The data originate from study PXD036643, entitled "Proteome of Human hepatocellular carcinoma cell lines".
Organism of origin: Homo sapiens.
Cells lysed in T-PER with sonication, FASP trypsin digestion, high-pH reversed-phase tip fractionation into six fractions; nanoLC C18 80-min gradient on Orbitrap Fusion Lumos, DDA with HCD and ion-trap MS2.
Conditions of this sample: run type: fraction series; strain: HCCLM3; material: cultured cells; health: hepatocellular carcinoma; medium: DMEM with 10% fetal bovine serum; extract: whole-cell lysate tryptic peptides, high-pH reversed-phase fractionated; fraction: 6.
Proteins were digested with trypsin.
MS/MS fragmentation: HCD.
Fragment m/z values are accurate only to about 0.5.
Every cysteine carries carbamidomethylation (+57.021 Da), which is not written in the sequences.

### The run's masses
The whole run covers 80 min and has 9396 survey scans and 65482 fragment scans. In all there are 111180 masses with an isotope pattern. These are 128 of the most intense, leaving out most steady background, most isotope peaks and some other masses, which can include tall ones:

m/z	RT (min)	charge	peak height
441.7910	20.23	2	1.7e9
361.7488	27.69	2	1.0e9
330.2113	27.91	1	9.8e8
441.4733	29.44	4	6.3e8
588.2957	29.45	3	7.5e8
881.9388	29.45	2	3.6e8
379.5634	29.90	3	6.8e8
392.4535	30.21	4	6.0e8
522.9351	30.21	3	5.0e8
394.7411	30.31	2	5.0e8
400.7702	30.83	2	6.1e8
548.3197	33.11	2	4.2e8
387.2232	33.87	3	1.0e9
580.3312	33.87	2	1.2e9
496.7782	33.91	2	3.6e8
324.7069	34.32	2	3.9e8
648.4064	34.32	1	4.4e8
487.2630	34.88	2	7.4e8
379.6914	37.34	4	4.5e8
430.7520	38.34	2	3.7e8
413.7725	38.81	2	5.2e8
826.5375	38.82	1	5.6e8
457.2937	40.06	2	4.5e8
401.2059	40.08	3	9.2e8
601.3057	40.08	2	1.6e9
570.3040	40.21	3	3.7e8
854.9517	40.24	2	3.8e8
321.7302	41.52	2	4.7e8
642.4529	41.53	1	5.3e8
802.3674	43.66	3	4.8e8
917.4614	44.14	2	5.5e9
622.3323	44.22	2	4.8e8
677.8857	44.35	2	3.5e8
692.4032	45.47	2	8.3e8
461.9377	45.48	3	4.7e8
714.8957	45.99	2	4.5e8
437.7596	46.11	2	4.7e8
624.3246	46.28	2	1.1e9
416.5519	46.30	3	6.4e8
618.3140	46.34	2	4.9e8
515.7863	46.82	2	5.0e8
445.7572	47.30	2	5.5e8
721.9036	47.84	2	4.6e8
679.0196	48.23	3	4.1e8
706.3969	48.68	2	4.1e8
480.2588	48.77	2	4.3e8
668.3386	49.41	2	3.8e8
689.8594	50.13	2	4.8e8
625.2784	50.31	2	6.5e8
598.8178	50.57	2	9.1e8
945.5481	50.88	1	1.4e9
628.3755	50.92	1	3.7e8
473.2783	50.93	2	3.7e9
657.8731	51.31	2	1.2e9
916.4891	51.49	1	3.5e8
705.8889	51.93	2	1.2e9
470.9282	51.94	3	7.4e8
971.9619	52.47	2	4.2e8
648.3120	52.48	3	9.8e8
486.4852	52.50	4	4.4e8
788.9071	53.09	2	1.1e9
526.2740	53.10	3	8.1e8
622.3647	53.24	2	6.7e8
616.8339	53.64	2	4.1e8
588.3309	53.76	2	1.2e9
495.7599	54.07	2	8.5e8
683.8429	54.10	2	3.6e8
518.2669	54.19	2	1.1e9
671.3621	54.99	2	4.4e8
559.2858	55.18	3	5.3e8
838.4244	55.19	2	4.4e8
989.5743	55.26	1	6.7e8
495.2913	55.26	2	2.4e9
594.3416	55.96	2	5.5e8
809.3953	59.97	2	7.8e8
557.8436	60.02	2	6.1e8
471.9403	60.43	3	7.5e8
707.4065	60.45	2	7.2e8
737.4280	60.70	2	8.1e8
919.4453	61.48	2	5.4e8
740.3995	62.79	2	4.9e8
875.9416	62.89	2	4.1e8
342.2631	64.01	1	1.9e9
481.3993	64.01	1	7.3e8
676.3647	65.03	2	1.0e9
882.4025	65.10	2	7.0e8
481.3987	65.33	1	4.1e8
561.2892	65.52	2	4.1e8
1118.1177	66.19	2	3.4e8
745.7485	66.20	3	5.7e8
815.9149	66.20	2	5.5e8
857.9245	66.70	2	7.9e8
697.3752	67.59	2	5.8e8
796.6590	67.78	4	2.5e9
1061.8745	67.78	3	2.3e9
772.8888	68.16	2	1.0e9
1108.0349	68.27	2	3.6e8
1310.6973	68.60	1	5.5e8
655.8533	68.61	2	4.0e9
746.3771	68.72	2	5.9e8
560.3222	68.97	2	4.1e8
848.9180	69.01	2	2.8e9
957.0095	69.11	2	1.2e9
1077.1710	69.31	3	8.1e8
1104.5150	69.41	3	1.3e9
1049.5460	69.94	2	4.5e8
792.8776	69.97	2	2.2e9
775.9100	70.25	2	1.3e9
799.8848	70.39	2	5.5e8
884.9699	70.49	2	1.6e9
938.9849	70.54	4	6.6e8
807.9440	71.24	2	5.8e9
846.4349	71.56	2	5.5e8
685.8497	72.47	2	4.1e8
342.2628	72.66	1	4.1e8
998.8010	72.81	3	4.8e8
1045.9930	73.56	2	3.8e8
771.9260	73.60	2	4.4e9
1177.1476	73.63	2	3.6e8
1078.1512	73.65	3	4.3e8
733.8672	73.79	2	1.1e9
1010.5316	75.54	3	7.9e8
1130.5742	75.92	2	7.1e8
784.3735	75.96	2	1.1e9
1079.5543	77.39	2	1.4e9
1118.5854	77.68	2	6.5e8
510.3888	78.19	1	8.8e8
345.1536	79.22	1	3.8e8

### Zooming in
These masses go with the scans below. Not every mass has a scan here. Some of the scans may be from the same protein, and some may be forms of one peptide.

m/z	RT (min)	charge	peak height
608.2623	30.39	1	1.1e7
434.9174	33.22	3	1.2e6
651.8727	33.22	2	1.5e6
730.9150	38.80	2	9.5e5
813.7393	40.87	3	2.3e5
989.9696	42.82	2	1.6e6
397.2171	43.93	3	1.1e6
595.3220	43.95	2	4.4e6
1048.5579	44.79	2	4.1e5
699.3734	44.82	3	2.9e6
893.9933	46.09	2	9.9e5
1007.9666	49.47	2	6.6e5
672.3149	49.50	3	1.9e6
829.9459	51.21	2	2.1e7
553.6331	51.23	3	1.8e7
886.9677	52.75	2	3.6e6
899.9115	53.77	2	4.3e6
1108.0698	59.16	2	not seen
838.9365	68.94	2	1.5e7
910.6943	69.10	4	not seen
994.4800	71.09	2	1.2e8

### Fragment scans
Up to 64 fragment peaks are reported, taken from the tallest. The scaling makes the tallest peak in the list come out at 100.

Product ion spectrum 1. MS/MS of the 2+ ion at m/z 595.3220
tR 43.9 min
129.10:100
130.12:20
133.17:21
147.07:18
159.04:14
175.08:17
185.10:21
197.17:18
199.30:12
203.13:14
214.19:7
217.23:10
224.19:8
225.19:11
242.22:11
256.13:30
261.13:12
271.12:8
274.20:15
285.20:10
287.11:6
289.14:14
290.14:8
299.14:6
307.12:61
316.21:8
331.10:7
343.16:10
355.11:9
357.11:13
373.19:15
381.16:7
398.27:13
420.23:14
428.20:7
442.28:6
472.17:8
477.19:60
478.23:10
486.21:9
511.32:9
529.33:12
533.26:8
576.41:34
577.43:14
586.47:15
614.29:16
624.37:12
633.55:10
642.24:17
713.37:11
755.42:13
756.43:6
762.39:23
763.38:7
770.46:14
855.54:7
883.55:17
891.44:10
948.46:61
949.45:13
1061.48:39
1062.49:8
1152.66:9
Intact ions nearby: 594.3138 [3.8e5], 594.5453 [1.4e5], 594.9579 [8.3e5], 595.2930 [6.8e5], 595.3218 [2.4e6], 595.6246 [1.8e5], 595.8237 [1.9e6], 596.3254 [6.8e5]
Peptide: KLGEWVGLCK - 0.99
Protein: Small ribosomal subunit protein eS12 (RPS12, P25398)
Annotated peaks: 129.10 -> y1-H2O; 147.07 -> y1; 159.04 -> imm(W); 214.19 -> a2; 224.19 -> b2-H2O; 225.19 -> b2-NH3; 242.22 -> b2; 271.12 -> a3; 289.14 -> y2-H2O; 299.14 -> b3; 307.12 -> y2; 420.23 -> y3; 428.20 -> b4; 442.28 -> b8²⁺; 477.19 -> y4; 478.23 -> y4 iso1; 576.41 -> y5; 577.43 -> y5 iso1; 586.47 -> parent-H2O²⁺; 614.29 -> b5; 713.37 -> b6; 762.39 -> y6; 763.38 -> y6 iso1; 770.46 -> b7; 855.54 -> a8; 883.55 -> b8; 891.44 -> y7; 948.46 -> y8; 949.45 -> y8 iso1; 1061.48 -> y9; 1062.49 -> y9 iso1

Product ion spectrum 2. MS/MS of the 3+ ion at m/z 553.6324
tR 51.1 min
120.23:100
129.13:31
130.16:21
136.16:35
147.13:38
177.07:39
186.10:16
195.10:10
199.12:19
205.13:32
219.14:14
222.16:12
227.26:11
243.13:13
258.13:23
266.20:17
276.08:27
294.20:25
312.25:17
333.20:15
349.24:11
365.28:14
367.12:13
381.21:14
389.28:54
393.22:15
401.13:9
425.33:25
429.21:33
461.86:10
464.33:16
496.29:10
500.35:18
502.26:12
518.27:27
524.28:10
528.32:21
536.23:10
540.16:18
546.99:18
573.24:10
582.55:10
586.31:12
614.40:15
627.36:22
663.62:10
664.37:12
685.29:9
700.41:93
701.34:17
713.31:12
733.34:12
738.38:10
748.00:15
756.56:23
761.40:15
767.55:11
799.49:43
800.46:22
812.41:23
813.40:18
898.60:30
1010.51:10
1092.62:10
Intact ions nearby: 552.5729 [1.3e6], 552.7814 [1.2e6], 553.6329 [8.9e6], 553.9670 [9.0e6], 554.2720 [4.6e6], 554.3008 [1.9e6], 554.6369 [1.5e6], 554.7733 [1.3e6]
Peptide: FGQYAGHVVPTILEK - 0.99
Protein: Cytoskeleton-associated protein 5 (CKAP5, Q14008)
Annotated peaks: 120.23 -> imm(F); 129.13 -> y1-H2O; 136.16 -> imm(Y); 147.13 -> y1; 177.07 -> a2; 195.10 -> y3²⁺; 205.13 -> b2; 258.13 -> y2-H2O; 276.08 -> y2; 333.20 -> b3; 381.21 -> b7²⁺; 389.28 -> y3; 496.29 -> b4; 502.26 -> y4; 518.27 -> y9²⁺; 546.99 -> y10²⁺; 582.55 -> y11²⁺; 586.31 -> y5-NH3; 664.37 -> y12²⁺; 700.41 -> y6; 701.34 -> y6 iso1; 756.56 -> y14²⁺; 761.40 -> b7; 799.49 -> y7; 800.46 -> y7 iso1; 898.60 -> y8; 1092.62 -> y10

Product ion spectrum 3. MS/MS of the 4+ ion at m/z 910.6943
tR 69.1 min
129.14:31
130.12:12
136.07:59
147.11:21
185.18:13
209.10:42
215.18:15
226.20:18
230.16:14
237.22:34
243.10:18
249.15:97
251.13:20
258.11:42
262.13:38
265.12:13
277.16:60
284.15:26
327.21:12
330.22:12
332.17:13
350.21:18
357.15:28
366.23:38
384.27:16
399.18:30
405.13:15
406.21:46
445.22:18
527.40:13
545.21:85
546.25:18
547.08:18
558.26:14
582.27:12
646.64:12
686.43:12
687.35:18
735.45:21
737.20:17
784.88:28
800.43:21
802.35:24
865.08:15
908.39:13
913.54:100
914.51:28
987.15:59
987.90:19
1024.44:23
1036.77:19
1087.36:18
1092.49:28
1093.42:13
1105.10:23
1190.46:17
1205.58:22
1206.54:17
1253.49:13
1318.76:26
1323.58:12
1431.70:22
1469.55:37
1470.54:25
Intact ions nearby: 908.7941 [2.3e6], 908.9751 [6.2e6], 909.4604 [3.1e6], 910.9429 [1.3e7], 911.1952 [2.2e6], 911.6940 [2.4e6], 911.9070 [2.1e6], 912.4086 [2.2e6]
Peptide: LYELNKDSELLIHVFPCVPERPGMPCPGEDK - 0.99
Protein: Protein kinase C iota type (PRKCI, P41743)
Annotated peaks: 129.14 -> y1-H2O; 136.07 -> imm(Y); 147.11 -> y1; 249.15 -> a2; 262.13 -> y2; 277.16 -> b2; 406.21 -> b3; 545.21 -> y5; 546.25 -> y5 iso1; 547.08 -> b9²⁺; 735.45 -> y13²⁺; 737.20 -> y19³⁺; 784.88 -> b13²⁺ or y14²⁺; 802.35 -> y7; 865.08 -> y15²⁺; 908.39 -> b15²⁺; 913.54 -> y16²⁺; 987.15 -> y17²⁺; 1036.77 -> b17²⁺ or y18²⁺; 1087.36 -> y10; 1092.49 -> b9; 1093.42 -> b9 iso1; 1105.10 -> y19²⁺; 1205.58 -> b10; 1206.54 -> b10 iso1; 1318.76 -> b11; 1469.55 -> y13; 1470.54 -> y13 iso1

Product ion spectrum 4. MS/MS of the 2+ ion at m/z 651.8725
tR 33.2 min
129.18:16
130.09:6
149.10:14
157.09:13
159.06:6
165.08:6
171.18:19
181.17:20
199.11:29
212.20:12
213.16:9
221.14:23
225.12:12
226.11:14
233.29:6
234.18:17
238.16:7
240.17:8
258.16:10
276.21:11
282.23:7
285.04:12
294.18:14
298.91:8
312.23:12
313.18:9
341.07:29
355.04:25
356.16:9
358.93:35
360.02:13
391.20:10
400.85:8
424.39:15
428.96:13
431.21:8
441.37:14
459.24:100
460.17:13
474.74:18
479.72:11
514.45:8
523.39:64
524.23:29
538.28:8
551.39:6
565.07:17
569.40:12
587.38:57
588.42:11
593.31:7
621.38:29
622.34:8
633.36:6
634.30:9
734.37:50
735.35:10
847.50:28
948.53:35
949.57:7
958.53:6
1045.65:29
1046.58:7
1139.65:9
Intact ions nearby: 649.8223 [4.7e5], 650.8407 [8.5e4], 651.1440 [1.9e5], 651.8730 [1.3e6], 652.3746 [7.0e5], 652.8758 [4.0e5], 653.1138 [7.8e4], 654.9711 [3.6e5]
Peptide: VGTPTIFKPQSK - 0.99
Protein: Proliferation marker protein Ki-67 (MKI67, P46013)
Annotated peaks: 129.18 -> a2 or y1-H2O; 157.09 -> b2; 234.18 -> y2; 240.17 -> b3-H2O; 258.16 -> b3; 358.93 -> y6-H2O²⁺; 424.39 -> y7²⁺; 459.24 -> y4; 460.17 -> y4 iso1; 474.74 -> y8²⁺; 514.45 -> y9-H2O²⁺; 523.39 -> y9²⁺; 551.39 -> b6-H2O; 569.40 -> b6; 587.38 -> y5; 588.42 -> y5 iso1; 593.31 -> y11-H2O²⁺; 734.37 -> y6; 735.35 -> y6 iso1; 847.50 -> y7; 948.53 -> y8; 949.57 -> y8 iso1; 1045.65 -> y9; 1046.58 -> y9 iso1; 1139.65 -> b11-NH3

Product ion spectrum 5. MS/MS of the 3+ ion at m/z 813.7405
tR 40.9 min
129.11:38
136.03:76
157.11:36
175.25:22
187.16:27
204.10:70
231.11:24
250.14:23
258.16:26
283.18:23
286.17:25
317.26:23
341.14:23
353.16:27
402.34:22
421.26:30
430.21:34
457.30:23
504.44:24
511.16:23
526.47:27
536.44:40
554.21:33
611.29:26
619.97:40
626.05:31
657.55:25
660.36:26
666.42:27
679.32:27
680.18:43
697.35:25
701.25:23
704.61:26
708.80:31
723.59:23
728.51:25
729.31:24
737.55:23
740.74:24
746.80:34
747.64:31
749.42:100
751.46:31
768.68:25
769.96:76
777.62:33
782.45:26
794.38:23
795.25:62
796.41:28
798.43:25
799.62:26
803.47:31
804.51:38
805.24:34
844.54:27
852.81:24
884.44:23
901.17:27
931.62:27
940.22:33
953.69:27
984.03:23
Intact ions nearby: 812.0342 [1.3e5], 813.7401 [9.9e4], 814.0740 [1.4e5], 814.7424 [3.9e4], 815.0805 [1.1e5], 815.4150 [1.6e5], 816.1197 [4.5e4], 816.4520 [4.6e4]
Peptide: VGEVHSQFSTGHANSPCTIIIGK - 0.90
Protein: Proliferation marker protein Ki-67 (MKI67, P46013)
Annotated peaks: 129.11 -> a2 or y1-H2O; 157.11 -> b2; 187.16 -> y2-NH3; 204.10 -> y2; 258.16 -> a3; 286.17 -> b3; 317.26 -> y3; 430.21 -> y4; 611.29 -> y17³⁺; 660.36 -> b13-H2O²⁺; 737.55 -> b7; 769.96 -> b15²⁺; 804.51 -> y7; 884.44 -> b8

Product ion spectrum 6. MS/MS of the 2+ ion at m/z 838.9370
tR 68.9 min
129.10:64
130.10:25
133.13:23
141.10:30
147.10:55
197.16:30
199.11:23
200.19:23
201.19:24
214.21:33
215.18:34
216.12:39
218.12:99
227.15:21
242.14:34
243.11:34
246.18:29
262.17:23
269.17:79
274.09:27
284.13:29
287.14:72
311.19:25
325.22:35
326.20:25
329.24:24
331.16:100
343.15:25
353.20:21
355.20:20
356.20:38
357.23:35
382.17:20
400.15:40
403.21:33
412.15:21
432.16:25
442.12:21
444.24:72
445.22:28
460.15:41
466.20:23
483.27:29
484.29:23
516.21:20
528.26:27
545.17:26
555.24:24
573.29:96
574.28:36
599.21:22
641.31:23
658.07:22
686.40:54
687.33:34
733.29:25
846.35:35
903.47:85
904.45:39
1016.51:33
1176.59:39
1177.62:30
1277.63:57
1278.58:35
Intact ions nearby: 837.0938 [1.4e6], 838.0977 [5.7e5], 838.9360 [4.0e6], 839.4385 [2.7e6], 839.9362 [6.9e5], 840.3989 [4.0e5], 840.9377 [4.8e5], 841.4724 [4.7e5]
Peptide: ASQLTCLGCLELIAK - 0.99
Protein: UDP-N-acetylglucosamine--peptide N-acetylglucosaminyltransferase 110 kDa subunit (OGT, O15294)
Annotated peaks: 129.10 -> y1-H2O; 141.10 -> b2-H2O; 147.10 -> y1; 201.19 -> y2-NH3; 218.12 -> y2; 269.17 -> b3-H2O; 287.14 -> b3; 331.16 -> y3; 382.17 -> b4-H2O; 400.15 -> b4; 444.24 -> y4; 445.22 -> y4 iso1; 483.27 -> b5-H2O; 555.24 -> y5-H2O; 573.29 -> y5; 574.28 -> y5 iso1; 686.40 -> y6; 846.35 -> y7; 903.47 -> y8; 904.45 -> y8 iso1; 1016.51 -> y9; 1176.59 -> y10; 1177.62 -> y10 iso1; 1277.63 -> y11; 1278.58 -> y11 iso1

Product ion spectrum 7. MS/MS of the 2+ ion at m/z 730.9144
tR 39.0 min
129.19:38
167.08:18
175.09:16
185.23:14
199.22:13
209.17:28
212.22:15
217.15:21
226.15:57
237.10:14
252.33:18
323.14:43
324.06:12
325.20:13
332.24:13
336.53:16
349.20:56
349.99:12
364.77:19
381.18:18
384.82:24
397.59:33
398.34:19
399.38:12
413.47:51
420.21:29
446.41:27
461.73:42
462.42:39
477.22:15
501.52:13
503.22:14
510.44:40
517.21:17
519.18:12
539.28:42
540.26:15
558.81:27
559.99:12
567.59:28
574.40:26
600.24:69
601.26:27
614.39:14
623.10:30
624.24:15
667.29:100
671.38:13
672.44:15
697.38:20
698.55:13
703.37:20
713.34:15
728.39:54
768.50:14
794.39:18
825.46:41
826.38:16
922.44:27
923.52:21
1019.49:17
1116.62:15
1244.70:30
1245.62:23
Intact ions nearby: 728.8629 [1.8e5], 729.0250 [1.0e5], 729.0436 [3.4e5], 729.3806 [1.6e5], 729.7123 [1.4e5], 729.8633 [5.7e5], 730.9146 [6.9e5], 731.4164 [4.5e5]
Peptide: KPPGPPPGPPPPQVV - 0.99
Protein: WW domain-binding protein 11 (WBP11, Q9Y2W2)
Annotated peaks: 199.22 -> y2-H2O; 209.17 -> b2-NH3; 217.15 -> y2; 226.15 -> b2; 323.14 -> b3; 364.77 -> b8²⁺; 413.47 -> b9²⁺; 461.73 -> b10²⁺; 477.22 -> b5; 510.44 -> b11²⁺; 539.28 -> y5; 540.26 -> y5 iso1; 558.81 -> b12²⁺; 574.40 -> b6; 623.10 -> b13²⁺; 671.38 -> b7; 672.44 -> b14²⁺; 728.39 -> b8; 825.46 -> b9; 826.38 -> b9 iso1; 922.44 -> b10; 1019.49 -> b11; 1116.62 -> b12; 1244.70 -> b13; 1245.62 -> b13 iso1

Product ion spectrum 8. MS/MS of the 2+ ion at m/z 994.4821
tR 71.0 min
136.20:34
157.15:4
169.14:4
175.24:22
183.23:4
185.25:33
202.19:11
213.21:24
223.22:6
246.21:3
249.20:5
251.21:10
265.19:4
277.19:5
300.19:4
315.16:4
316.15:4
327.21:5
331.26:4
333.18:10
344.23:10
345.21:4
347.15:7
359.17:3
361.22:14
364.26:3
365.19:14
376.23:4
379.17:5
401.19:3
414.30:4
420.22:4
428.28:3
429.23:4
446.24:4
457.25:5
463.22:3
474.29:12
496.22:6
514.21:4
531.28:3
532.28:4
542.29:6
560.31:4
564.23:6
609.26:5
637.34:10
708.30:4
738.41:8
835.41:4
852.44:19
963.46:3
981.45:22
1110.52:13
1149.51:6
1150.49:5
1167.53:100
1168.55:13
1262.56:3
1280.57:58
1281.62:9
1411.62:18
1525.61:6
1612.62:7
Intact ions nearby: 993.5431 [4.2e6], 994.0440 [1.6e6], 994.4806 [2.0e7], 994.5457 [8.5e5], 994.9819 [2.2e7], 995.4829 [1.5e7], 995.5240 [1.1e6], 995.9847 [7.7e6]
Peptide: VLYSNMLGEENTYLWR - 0.99
Protein: Solute carrier family 25 member 3 (SLC25A3, Q00325)
Annotated peaks: 136.20 -> imm(Y); 157.15 -> y1-H2O; 175.24 -> y1; 185.25 -> a2; 213.21 -> b2; 344.23 -> y2-NH3; 359.17 -> b3-NH3; 361.22 -> y2; 376.23 -> b3; 446.24 -> b4-NH3; 457.25 -> y3-NH3; 463.22 -> b4; 474.29 -> y3; 560.31 -> b5-NH3; 637.34 -> y4; 708.30 -> b6; 738.41 -> y5; 835.41 -> y6-NH3; 852.44 -> y6; 963.46 -> y7-H2O; 981.45 -> y7; 1110.52 -> y8; 1149.51 -> y9-H2O; 1167.53 -> y9; 1168.55 -> y9 iso1; 1262.56 -> y10-H2O; 1280.57 -> y10; 1281.62 -> y10 iso1; 1411.62 -> y11; 1525.61 -> y12; 1612.62 -> y13

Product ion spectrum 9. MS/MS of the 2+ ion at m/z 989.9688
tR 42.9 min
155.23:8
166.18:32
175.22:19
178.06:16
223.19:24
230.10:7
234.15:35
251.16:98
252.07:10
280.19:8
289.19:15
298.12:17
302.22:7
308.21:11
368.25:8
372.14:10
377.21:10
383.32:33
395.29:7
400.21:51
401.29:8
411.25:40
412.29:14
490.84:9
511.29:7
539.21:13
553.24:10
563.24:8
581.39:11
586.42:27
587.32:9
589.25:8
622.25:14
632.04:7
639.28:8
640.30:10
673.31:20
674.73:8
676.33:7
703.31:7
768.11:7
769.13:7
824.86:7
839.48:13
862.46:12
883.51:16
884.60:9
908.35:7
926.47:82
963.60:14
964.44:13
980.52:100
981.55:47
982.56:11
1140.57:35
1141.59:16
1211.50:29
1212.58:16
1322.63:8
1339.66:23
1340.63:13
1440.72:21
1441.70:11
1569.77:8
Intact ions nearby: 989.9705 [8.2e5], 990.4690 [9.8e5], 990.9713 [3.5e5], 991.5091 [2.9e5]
Peptide: LHCQTQACPPLSWPQR - 0.99
Protein: Interleukin-1 receptor-associated kinase 1 (IRAK1, P51617)
Annotated peaks: 175.22 -> y1; 223.19 -> a2; 251.16 -> b2; 383.32 -> a3; 400.21 -> y3; 401.29 -> y3 iso1; 411.25 -> b3; 412.29 -> b3 iso1; 490.84 -> y8²⁺; 511.29 -> a4; 539.21 -> b4; 586.42 -> y4; 587.32 -> y4 iso1; 622.25 -> b5-H2O; 640.30 -> b5; 673.31 -> y5; 839.48 -> b7; 883.51 -> y7; 884.60 -> y7 iso1; 963.60 -> y8-NH3; 980.52 -> y8; 1140.57 -> y9; 1141.59 -> y9 iso1; 1211.50 -> y10; 1212.58 -> y10 iso1; 1322.63 -> y11-NH3; 1339.66 -> y11; 1340.63 -> y11 iso1; 1440.72 -> y12; 1441.70 -> y12 iso1

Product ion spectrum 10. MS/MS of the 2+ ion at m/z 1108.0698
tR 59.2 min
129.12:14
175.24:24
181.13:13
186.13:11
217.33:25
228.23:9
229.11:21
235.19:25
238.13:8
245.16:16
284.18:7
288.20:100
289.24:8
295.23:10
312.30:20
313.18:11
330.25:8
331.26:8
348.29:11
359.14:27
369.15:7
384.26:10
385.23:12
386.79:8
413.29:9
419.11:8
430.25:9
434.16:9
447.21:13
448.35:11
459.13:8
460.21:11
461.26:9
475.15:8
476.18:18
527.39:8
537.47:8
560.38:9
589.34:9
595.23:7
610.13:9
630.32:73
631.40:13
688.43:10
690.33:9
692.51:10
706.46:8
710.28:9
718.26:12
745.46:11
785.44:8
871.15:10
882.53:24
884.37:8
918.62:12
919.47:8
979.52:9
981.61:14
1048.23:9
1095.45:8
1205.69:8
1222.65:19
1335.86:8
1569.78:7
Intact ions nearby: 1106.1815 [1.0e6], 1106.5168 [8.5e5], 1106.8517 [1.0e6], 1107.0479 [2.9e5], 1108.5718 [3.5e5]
Peptide: ANPFNTPHLQLVHDGLGDLR isolated at M+1 - 0.98
Protein: Solute carrier family 25 member 3 (SLC25A3, Q00325)
Annotated peaks: 175.24 -> y1; 186.13 -> b2; 288.20 -> y2; 385.23 -> y3-H2O; 413.29 -> b4-NH3; 430.25 -> b4; 460.21 -> y4; 527.39 -> b5-NH3; 630.32 -> y6; 631.40 -> y6 iso1; 745.46 -> y7; 785.44 -> y14²⁺; 882.53 -> y8; 981.61 -> y9; 1222.65 -> y11; 1335.86 -> y12; 1569.78 -> y14

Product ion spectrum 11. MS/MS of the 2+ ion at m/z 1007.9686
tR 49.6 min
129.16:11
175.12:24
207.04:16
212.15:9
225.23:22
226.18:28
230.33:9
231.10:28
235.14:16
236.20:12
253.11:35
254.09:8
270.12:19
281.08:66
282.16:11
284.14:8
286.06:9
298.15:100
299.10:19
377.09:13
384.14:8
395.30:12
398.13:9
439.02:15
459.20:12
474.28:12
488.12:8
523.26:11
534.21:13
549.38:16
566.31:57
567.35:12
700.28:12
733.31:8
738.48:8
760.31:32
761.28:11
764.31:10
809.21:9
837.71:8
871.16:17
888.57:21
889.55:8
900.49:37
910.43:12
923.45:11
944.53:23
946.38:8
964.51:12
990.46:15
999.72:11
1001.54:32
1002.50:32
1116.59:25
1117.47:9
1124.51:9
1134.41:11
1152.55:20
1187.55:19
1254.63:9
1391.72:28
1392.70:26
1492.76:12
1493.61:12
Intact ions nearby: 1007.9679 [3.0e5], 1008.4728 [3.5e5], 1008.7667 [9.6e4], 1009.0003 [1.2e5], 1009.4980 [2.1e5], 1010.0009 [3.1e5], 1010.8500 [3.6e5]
Peptide: CHPQTGFADIQGHPFFR - 0.99
Protein: Protein kinase C iota type (PRKCI, P41743)
Annotated peaks: 175.12 -> y1; 270.12 -> a2; 298.15 -> b2; 377.09 -> b3-H2O; 395.30 -> b3; 523.26 -> b4; 549.38 -> y4-NH3; 566.31 -> y4; 567.35 -> y4 iso1; 760.31 -> y6; 761.28 -> y6 iso1; 888.57 -> y7; 889.55 -> y7 iso1; 1001.54 -> y8; 1116.59 -> y9; 1117.47 -> y9 iso1; 1187.55 -> y10; 1391.72 -> y12; 1392.70 -> y12 iso1; 1492.76 -> y13; 1493.61 -> y13 iso1

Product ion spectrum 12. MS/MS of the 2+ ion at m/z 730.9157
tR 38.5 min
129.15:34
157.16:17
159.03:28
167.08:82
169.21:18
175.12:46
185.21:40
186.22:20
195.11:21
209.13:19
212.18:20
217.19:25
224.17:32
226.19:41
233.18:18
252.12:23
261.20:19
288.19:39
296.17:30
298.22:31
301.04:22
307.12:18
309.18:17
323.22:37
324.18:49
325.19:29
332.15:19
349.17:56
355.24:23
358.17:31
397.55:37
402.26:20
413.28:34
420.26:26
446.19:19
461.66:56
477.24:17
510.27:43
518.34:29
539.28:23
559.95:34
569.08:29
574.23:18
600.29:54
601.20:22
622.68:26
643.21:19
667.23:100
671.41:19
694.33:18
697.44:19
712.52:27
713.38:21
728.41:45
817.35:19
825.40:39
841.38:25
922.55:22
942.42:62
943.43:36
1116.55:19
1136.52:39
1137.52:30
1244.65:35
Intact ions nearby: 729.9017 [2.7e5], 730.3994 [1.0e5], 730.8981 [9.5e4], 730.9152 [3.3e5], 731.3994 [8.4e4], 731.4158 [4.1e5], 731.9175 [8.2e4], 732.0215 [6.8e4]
Same precursor as scan 7. The peaks in common include scan 7's b9, b9²⁺, b10, b11²⁺, b12, b13, y2 and y5.
Peptide: KPPGPPPGPPPPQVV - 0.99
Protein: WW domain-binding protein 11 (WBP11, Q9Y2W2)
Annotated peaks: 209.13 -> b2-NH3; 217.19 -> y2; 226.19 -> b2; 323.22 -> b3; 413.28 -> b9²⁺; 477.24 -> b5; 510.27 -> b11²⁺; 539.28 -> y5; 574.23 -> b6; 671.41 -> b7; 728.41 -> b8; 825.40 -> b9; 922.55 -> b10; 1116.55 -> b12; 1244.65 -> b13

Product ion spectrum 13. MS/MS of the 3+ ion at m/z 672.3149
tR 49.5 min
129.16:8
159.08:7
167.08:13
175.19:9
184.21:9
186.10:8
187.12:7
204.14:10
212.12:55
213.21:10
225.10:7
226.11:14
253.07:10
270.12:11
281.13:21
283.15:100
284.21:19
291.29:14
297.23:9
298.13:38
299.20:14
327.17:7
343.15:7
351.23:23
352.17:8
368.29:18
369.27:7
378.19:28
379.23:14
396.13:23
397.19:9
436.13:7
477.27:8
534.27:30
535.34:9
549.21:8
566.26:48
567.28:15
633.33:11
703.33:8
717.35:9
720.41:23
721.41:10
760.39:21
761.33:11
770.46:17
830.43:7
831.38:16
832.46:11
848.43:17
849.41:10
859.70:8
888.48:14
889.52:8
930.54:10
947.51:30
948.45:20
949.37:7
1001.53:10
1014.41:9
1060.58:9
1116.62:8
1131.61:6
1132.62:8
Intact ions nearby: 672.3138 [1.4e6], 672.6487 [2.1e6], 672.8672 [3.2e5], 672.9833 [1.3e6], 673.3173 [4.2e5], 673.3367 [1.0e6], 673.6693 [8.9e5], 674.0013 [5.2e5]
The same neutral mass as scan 11, in a different charge state and at about the same time. Shared peaks include scan 11's b2, y1, y4, y6, y7, y8 and y9.
Peptide: CHPQTGFADIQGHPFFR - 0.99
Protein: Protein kinase C iota type (PRKCI, P41743)
Annotated peaks: 175.19 -> y1; 270.12 -> a2; 298.13 -> b2; 549.21 -> y4-NH3; 566.26 -> y4; 567.28 -> y4 iso1; 703.33 -> y5; 760.39 -> y6; 761.33 -> y6 iso1; 859.70 -> y15²⁺; 888.48 -> y7; 889.52 -> y7 iso1; 1001.53 -> y8; 1014.41 -> b9; 1116.62 -> y9

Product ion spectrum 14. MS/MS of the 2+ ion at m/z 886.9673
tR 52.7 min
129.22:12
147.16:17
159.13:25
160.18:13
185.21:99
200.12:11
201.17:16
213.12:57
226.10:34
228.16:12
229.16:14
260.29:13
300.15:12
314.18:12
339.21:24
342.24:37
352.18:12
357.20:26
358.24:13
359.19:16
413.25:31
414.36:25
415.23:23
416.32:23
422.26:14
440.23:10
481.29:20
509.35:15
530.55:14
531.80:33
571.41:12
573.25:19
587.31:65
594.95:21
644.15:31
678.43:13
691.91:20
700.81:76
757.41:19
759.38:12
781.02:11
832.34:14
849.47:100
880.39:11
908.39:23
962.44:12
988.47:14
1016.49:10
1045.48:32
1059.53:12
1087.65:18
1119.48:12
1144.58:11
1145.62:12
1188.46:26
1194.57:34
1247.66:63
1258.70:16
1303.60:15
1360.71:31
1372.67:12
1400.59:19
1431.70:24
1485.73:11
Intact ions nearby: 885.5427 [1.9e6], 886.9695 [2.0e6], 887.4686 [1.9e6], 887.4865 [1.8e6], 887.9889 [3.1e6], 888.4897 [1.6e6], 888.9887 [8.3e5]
Peptide: LVEALCAEHQINLIK + a sodium ion in place of a proton (+21.982 Da) (site open) - 0.90
Protein: Small ribosomal subunit protein eS12 (RPS12, P25398)
Annotated peaks: 147.16 -> y1; 185.21 -> a2; 213.12 -> b2; 260.29 -> y2; 314.18 -> a3; 342.24 -> b3; 413.25 -> b4; 587.31 -> b10²⁺; 644.15 -> b11²⁺; 700.81 -> b12²⁺; 757.41 -> b7; 781.02 -> y13²⁺; 880.39 -> a8; 908.39 -> b8; 1016.49 -> y8; 1045.48 -> b9; 1087.65 -> y9; 1247.66 -> y10; 1360.71 -> y11; 1372.67 -> a12; 1400.59 -> b12; 1431.70 -> y12; 1485.73 -> a13

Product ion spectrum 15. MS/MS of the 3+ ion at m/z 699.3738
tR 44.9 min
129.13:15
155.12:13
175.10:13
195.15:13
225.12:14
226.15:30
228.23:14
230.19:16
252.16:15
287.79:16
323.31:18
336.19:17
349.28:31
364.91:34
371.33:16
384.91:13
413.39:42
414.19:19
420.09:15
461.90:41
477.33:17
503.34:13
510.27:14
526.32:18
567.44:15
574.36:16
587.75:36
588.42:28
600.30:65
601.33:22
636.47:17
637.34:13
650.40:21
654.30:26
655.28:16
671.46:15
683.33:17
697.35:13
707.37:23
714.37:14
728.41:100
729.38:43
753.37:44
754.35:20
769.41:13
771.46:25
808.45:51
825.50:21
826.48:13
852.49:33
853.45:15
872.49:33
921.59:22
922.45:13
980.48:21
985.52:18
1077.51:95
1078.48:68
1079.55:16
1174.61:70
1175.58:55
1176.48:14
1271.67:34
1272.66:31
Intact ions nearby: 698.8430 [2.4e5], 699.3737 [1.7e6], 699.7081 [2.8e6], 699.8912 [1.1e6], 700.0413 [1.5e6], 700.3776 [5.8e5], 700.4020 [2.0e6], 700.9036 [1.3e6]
Against scan 12, this peptide measures about 635.28 Da heavier. The peaks in common include that scan's b3, b5, b6, b7, b8, b9, b9²⁺ and b11²⁺. Shifted by that mass: scan 12's y2 to 852.49 (y7 here), y5 to 1174.61 (y10 here).
Peptide: KPPGPPPGPPPPQVVQMYGR - 0.99
Protein: WW domain-binding protein 11 (WBP11, Q9Y2W2)
Annotated peaks: 175.10 -> y1; 226.15 -> b2; 287.79 -> b6²⁺; 323.31 -> b3; 336.19 -> b7²⁺; 364.91 -> b8²⁺; 413.39 -> b9²⁺; 461.90 -> b10²⁺; 477.33 -> b5; 510.27 -> b11²⁺; 526.32 -> y4; 574.36 -> b6; 587.75 -> y10²⁺; 636.47 -> y11²⁺; 654.30 -> y5; 671.46 -> b7; 728.41 -> b8; 729.38 -> b8 iso1; 753.37 -> y6; 754.35 -> y6 iso1; 808.45 -> b9-NH3; 825.50 -> b9; 826.48 -> b9 iso1; 852.49 -> y7; 853.45 -> y7 iso1; 980.48 -> y8; 1077.51 -> y9; 1078.48 -> y9 iso1; 1174.61 -> y10; 1175.58 -> y10 iso1; 1271.67 -> y11; 1272.66 -> y11 iso1

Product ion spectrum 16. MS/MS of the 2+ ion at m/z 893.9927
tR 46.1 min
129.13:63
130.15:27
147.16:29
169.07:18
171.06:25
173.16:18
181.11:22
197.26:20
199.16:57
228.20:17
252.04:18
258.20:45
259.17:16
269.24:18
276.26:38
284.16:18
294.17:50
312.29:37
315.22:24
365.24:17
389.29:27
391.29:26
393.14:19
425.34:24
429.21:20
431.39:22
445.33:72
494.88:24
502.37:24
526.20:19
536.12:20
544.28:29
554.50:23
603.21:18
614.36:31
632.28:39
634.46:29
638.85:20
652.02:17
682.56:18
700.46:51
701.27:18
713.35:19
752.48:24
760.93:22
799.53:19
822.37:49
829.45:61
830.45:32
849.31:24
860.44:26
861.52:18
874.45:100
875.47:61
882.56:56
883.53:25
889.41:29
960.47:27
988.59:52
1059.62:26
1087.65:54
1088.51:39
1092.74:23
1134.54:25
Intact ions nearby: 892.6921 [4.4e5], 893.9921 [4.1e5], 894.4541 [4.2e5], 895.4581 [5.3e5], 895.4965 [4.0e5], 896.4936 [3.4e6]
Compared with scan 2, the neutral mass is about 128.10 Da heavier. The peaks in common include scan 2's y1, y3, y4, y6, y7 and y10. Shifted by that mass, divided by the ion's charge: that scan's b7 to 889.41 (b8 here), b7²⁺ to 445.33 (b8²⁺ here).
Peptide: KFGQYAGHVVPTILEK - 0.99
Protein: Cytoskeleton-associated protein 5 (CKAP5, Q14008)
Annotated peaks: 129.13 -> y1-H2O; 147.16 -> y1; 258.20 -> b2-H2O; 276.26 -> y2 or b2; 315.22 -> b3-H2O; 389.29 -> y3; 445.33 -> b8²⁺; 502.37 -> y4; 700.46 -> y6; 701.27 -> y6 iso1; 752.48 -> b7; 799.53 -> y7; 889.41 -> b8; 988.59 -> b9; 1059.62 -> a10; 1087.65 -> b10; 1088.51 -> b10 iso1; 1092.74 -> y10

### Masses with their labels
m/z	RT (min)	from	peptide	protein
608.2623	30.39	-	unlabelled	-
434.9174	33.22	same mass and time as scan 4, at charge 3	VGTPTIFKPQSK	MKI67
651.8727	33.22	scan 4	VGTPTIFKPQSK	MKI67
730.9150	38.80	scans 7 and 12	KPPGPPPGPPPPQVV	WBP11
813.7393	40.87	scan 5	VGEVHSQFSTGHANSPCTIIIGK	MKI67
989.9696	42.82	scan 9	LHCQTQACPPLSWPQR	IRAK1
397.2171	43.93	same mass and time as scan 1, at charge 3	KLGEWVGLCK	RPS12
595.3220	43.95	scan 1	KLGEWVGLCK	RPS12
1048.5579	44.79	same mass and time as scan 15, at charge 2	KPPGPPPGPPPPQVVQMYGR	WBP11
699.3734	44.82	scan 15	KPPGPPPGPPPPQVVQMYGR	WBP11
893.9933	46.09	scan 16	KFGQYAGHVVPTILEK	CKAP5
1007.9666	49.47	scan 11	CHPQTGFADIQGHPFFR	PRKCI
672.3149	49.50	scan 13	CHPQTGFADIQGHPFFR	PRKCI
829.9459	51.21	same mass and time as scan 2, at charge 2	FGQYAGHVVPTILEK	CKAP5
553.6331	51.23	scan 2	FGQYAGHVVPTILEK	CKAP5
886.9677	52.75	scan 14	LVEALCAEHQINLIK and a sodium ion in place of a proton (+21.982 Da), position not fixed by the fragments	RPS12
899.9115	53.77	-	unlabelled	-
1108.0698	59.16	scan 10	ANPFNTPHLQLVHDGLGDLR isolated at M+1	SLC25A3
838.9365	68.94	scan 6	ASQLTCLGCLELIAK	OGT
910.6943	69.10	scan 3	LYELNKDSELLIHVFPCVPERPGMPCPGEDK	PRKCI
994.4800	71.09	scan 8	VLYSNMLGEENTYLWR	SLC25A3

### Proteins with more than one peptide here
- Scans 1 and 14: 2 peptides of Small ribosomal subunit protein eS12 (RPS12, P25398). These scans cover residues 64-78 and 84-93 of its 132 residues.
- Scans 2 and 16: 2 peptides of Cytoskeleton-associated protein 5 (CKAP5, Q14008). These scans cover residues 354-369 of its 2032 residues.
- Scans 3, 11 and 13: 2 peptides of Protein kinase C iota type (PRKCI, P41743). These scans cover residues 92-122 and 507-523 of its 596 residues.
- Scans 4 and 5: 2 peptides of Proliferation marker protein Ki-67 (MKI67, P46013). These scans cover residues 699-721 and 2229-2240 of its 3256 residues.
- Scans 7, 12 and 15: 2 peptides of WW domain-binding protein 11 (WBP11, Q9Y2W2). These scans cover residues 198-217 of its 641 residues.
- Scans 8 and 10: 2 peptides of Solute carrier family 25 member 3 (SLC25A3, Q00325). These scans cover residues 11-30 and 146-161 of its 362 residues.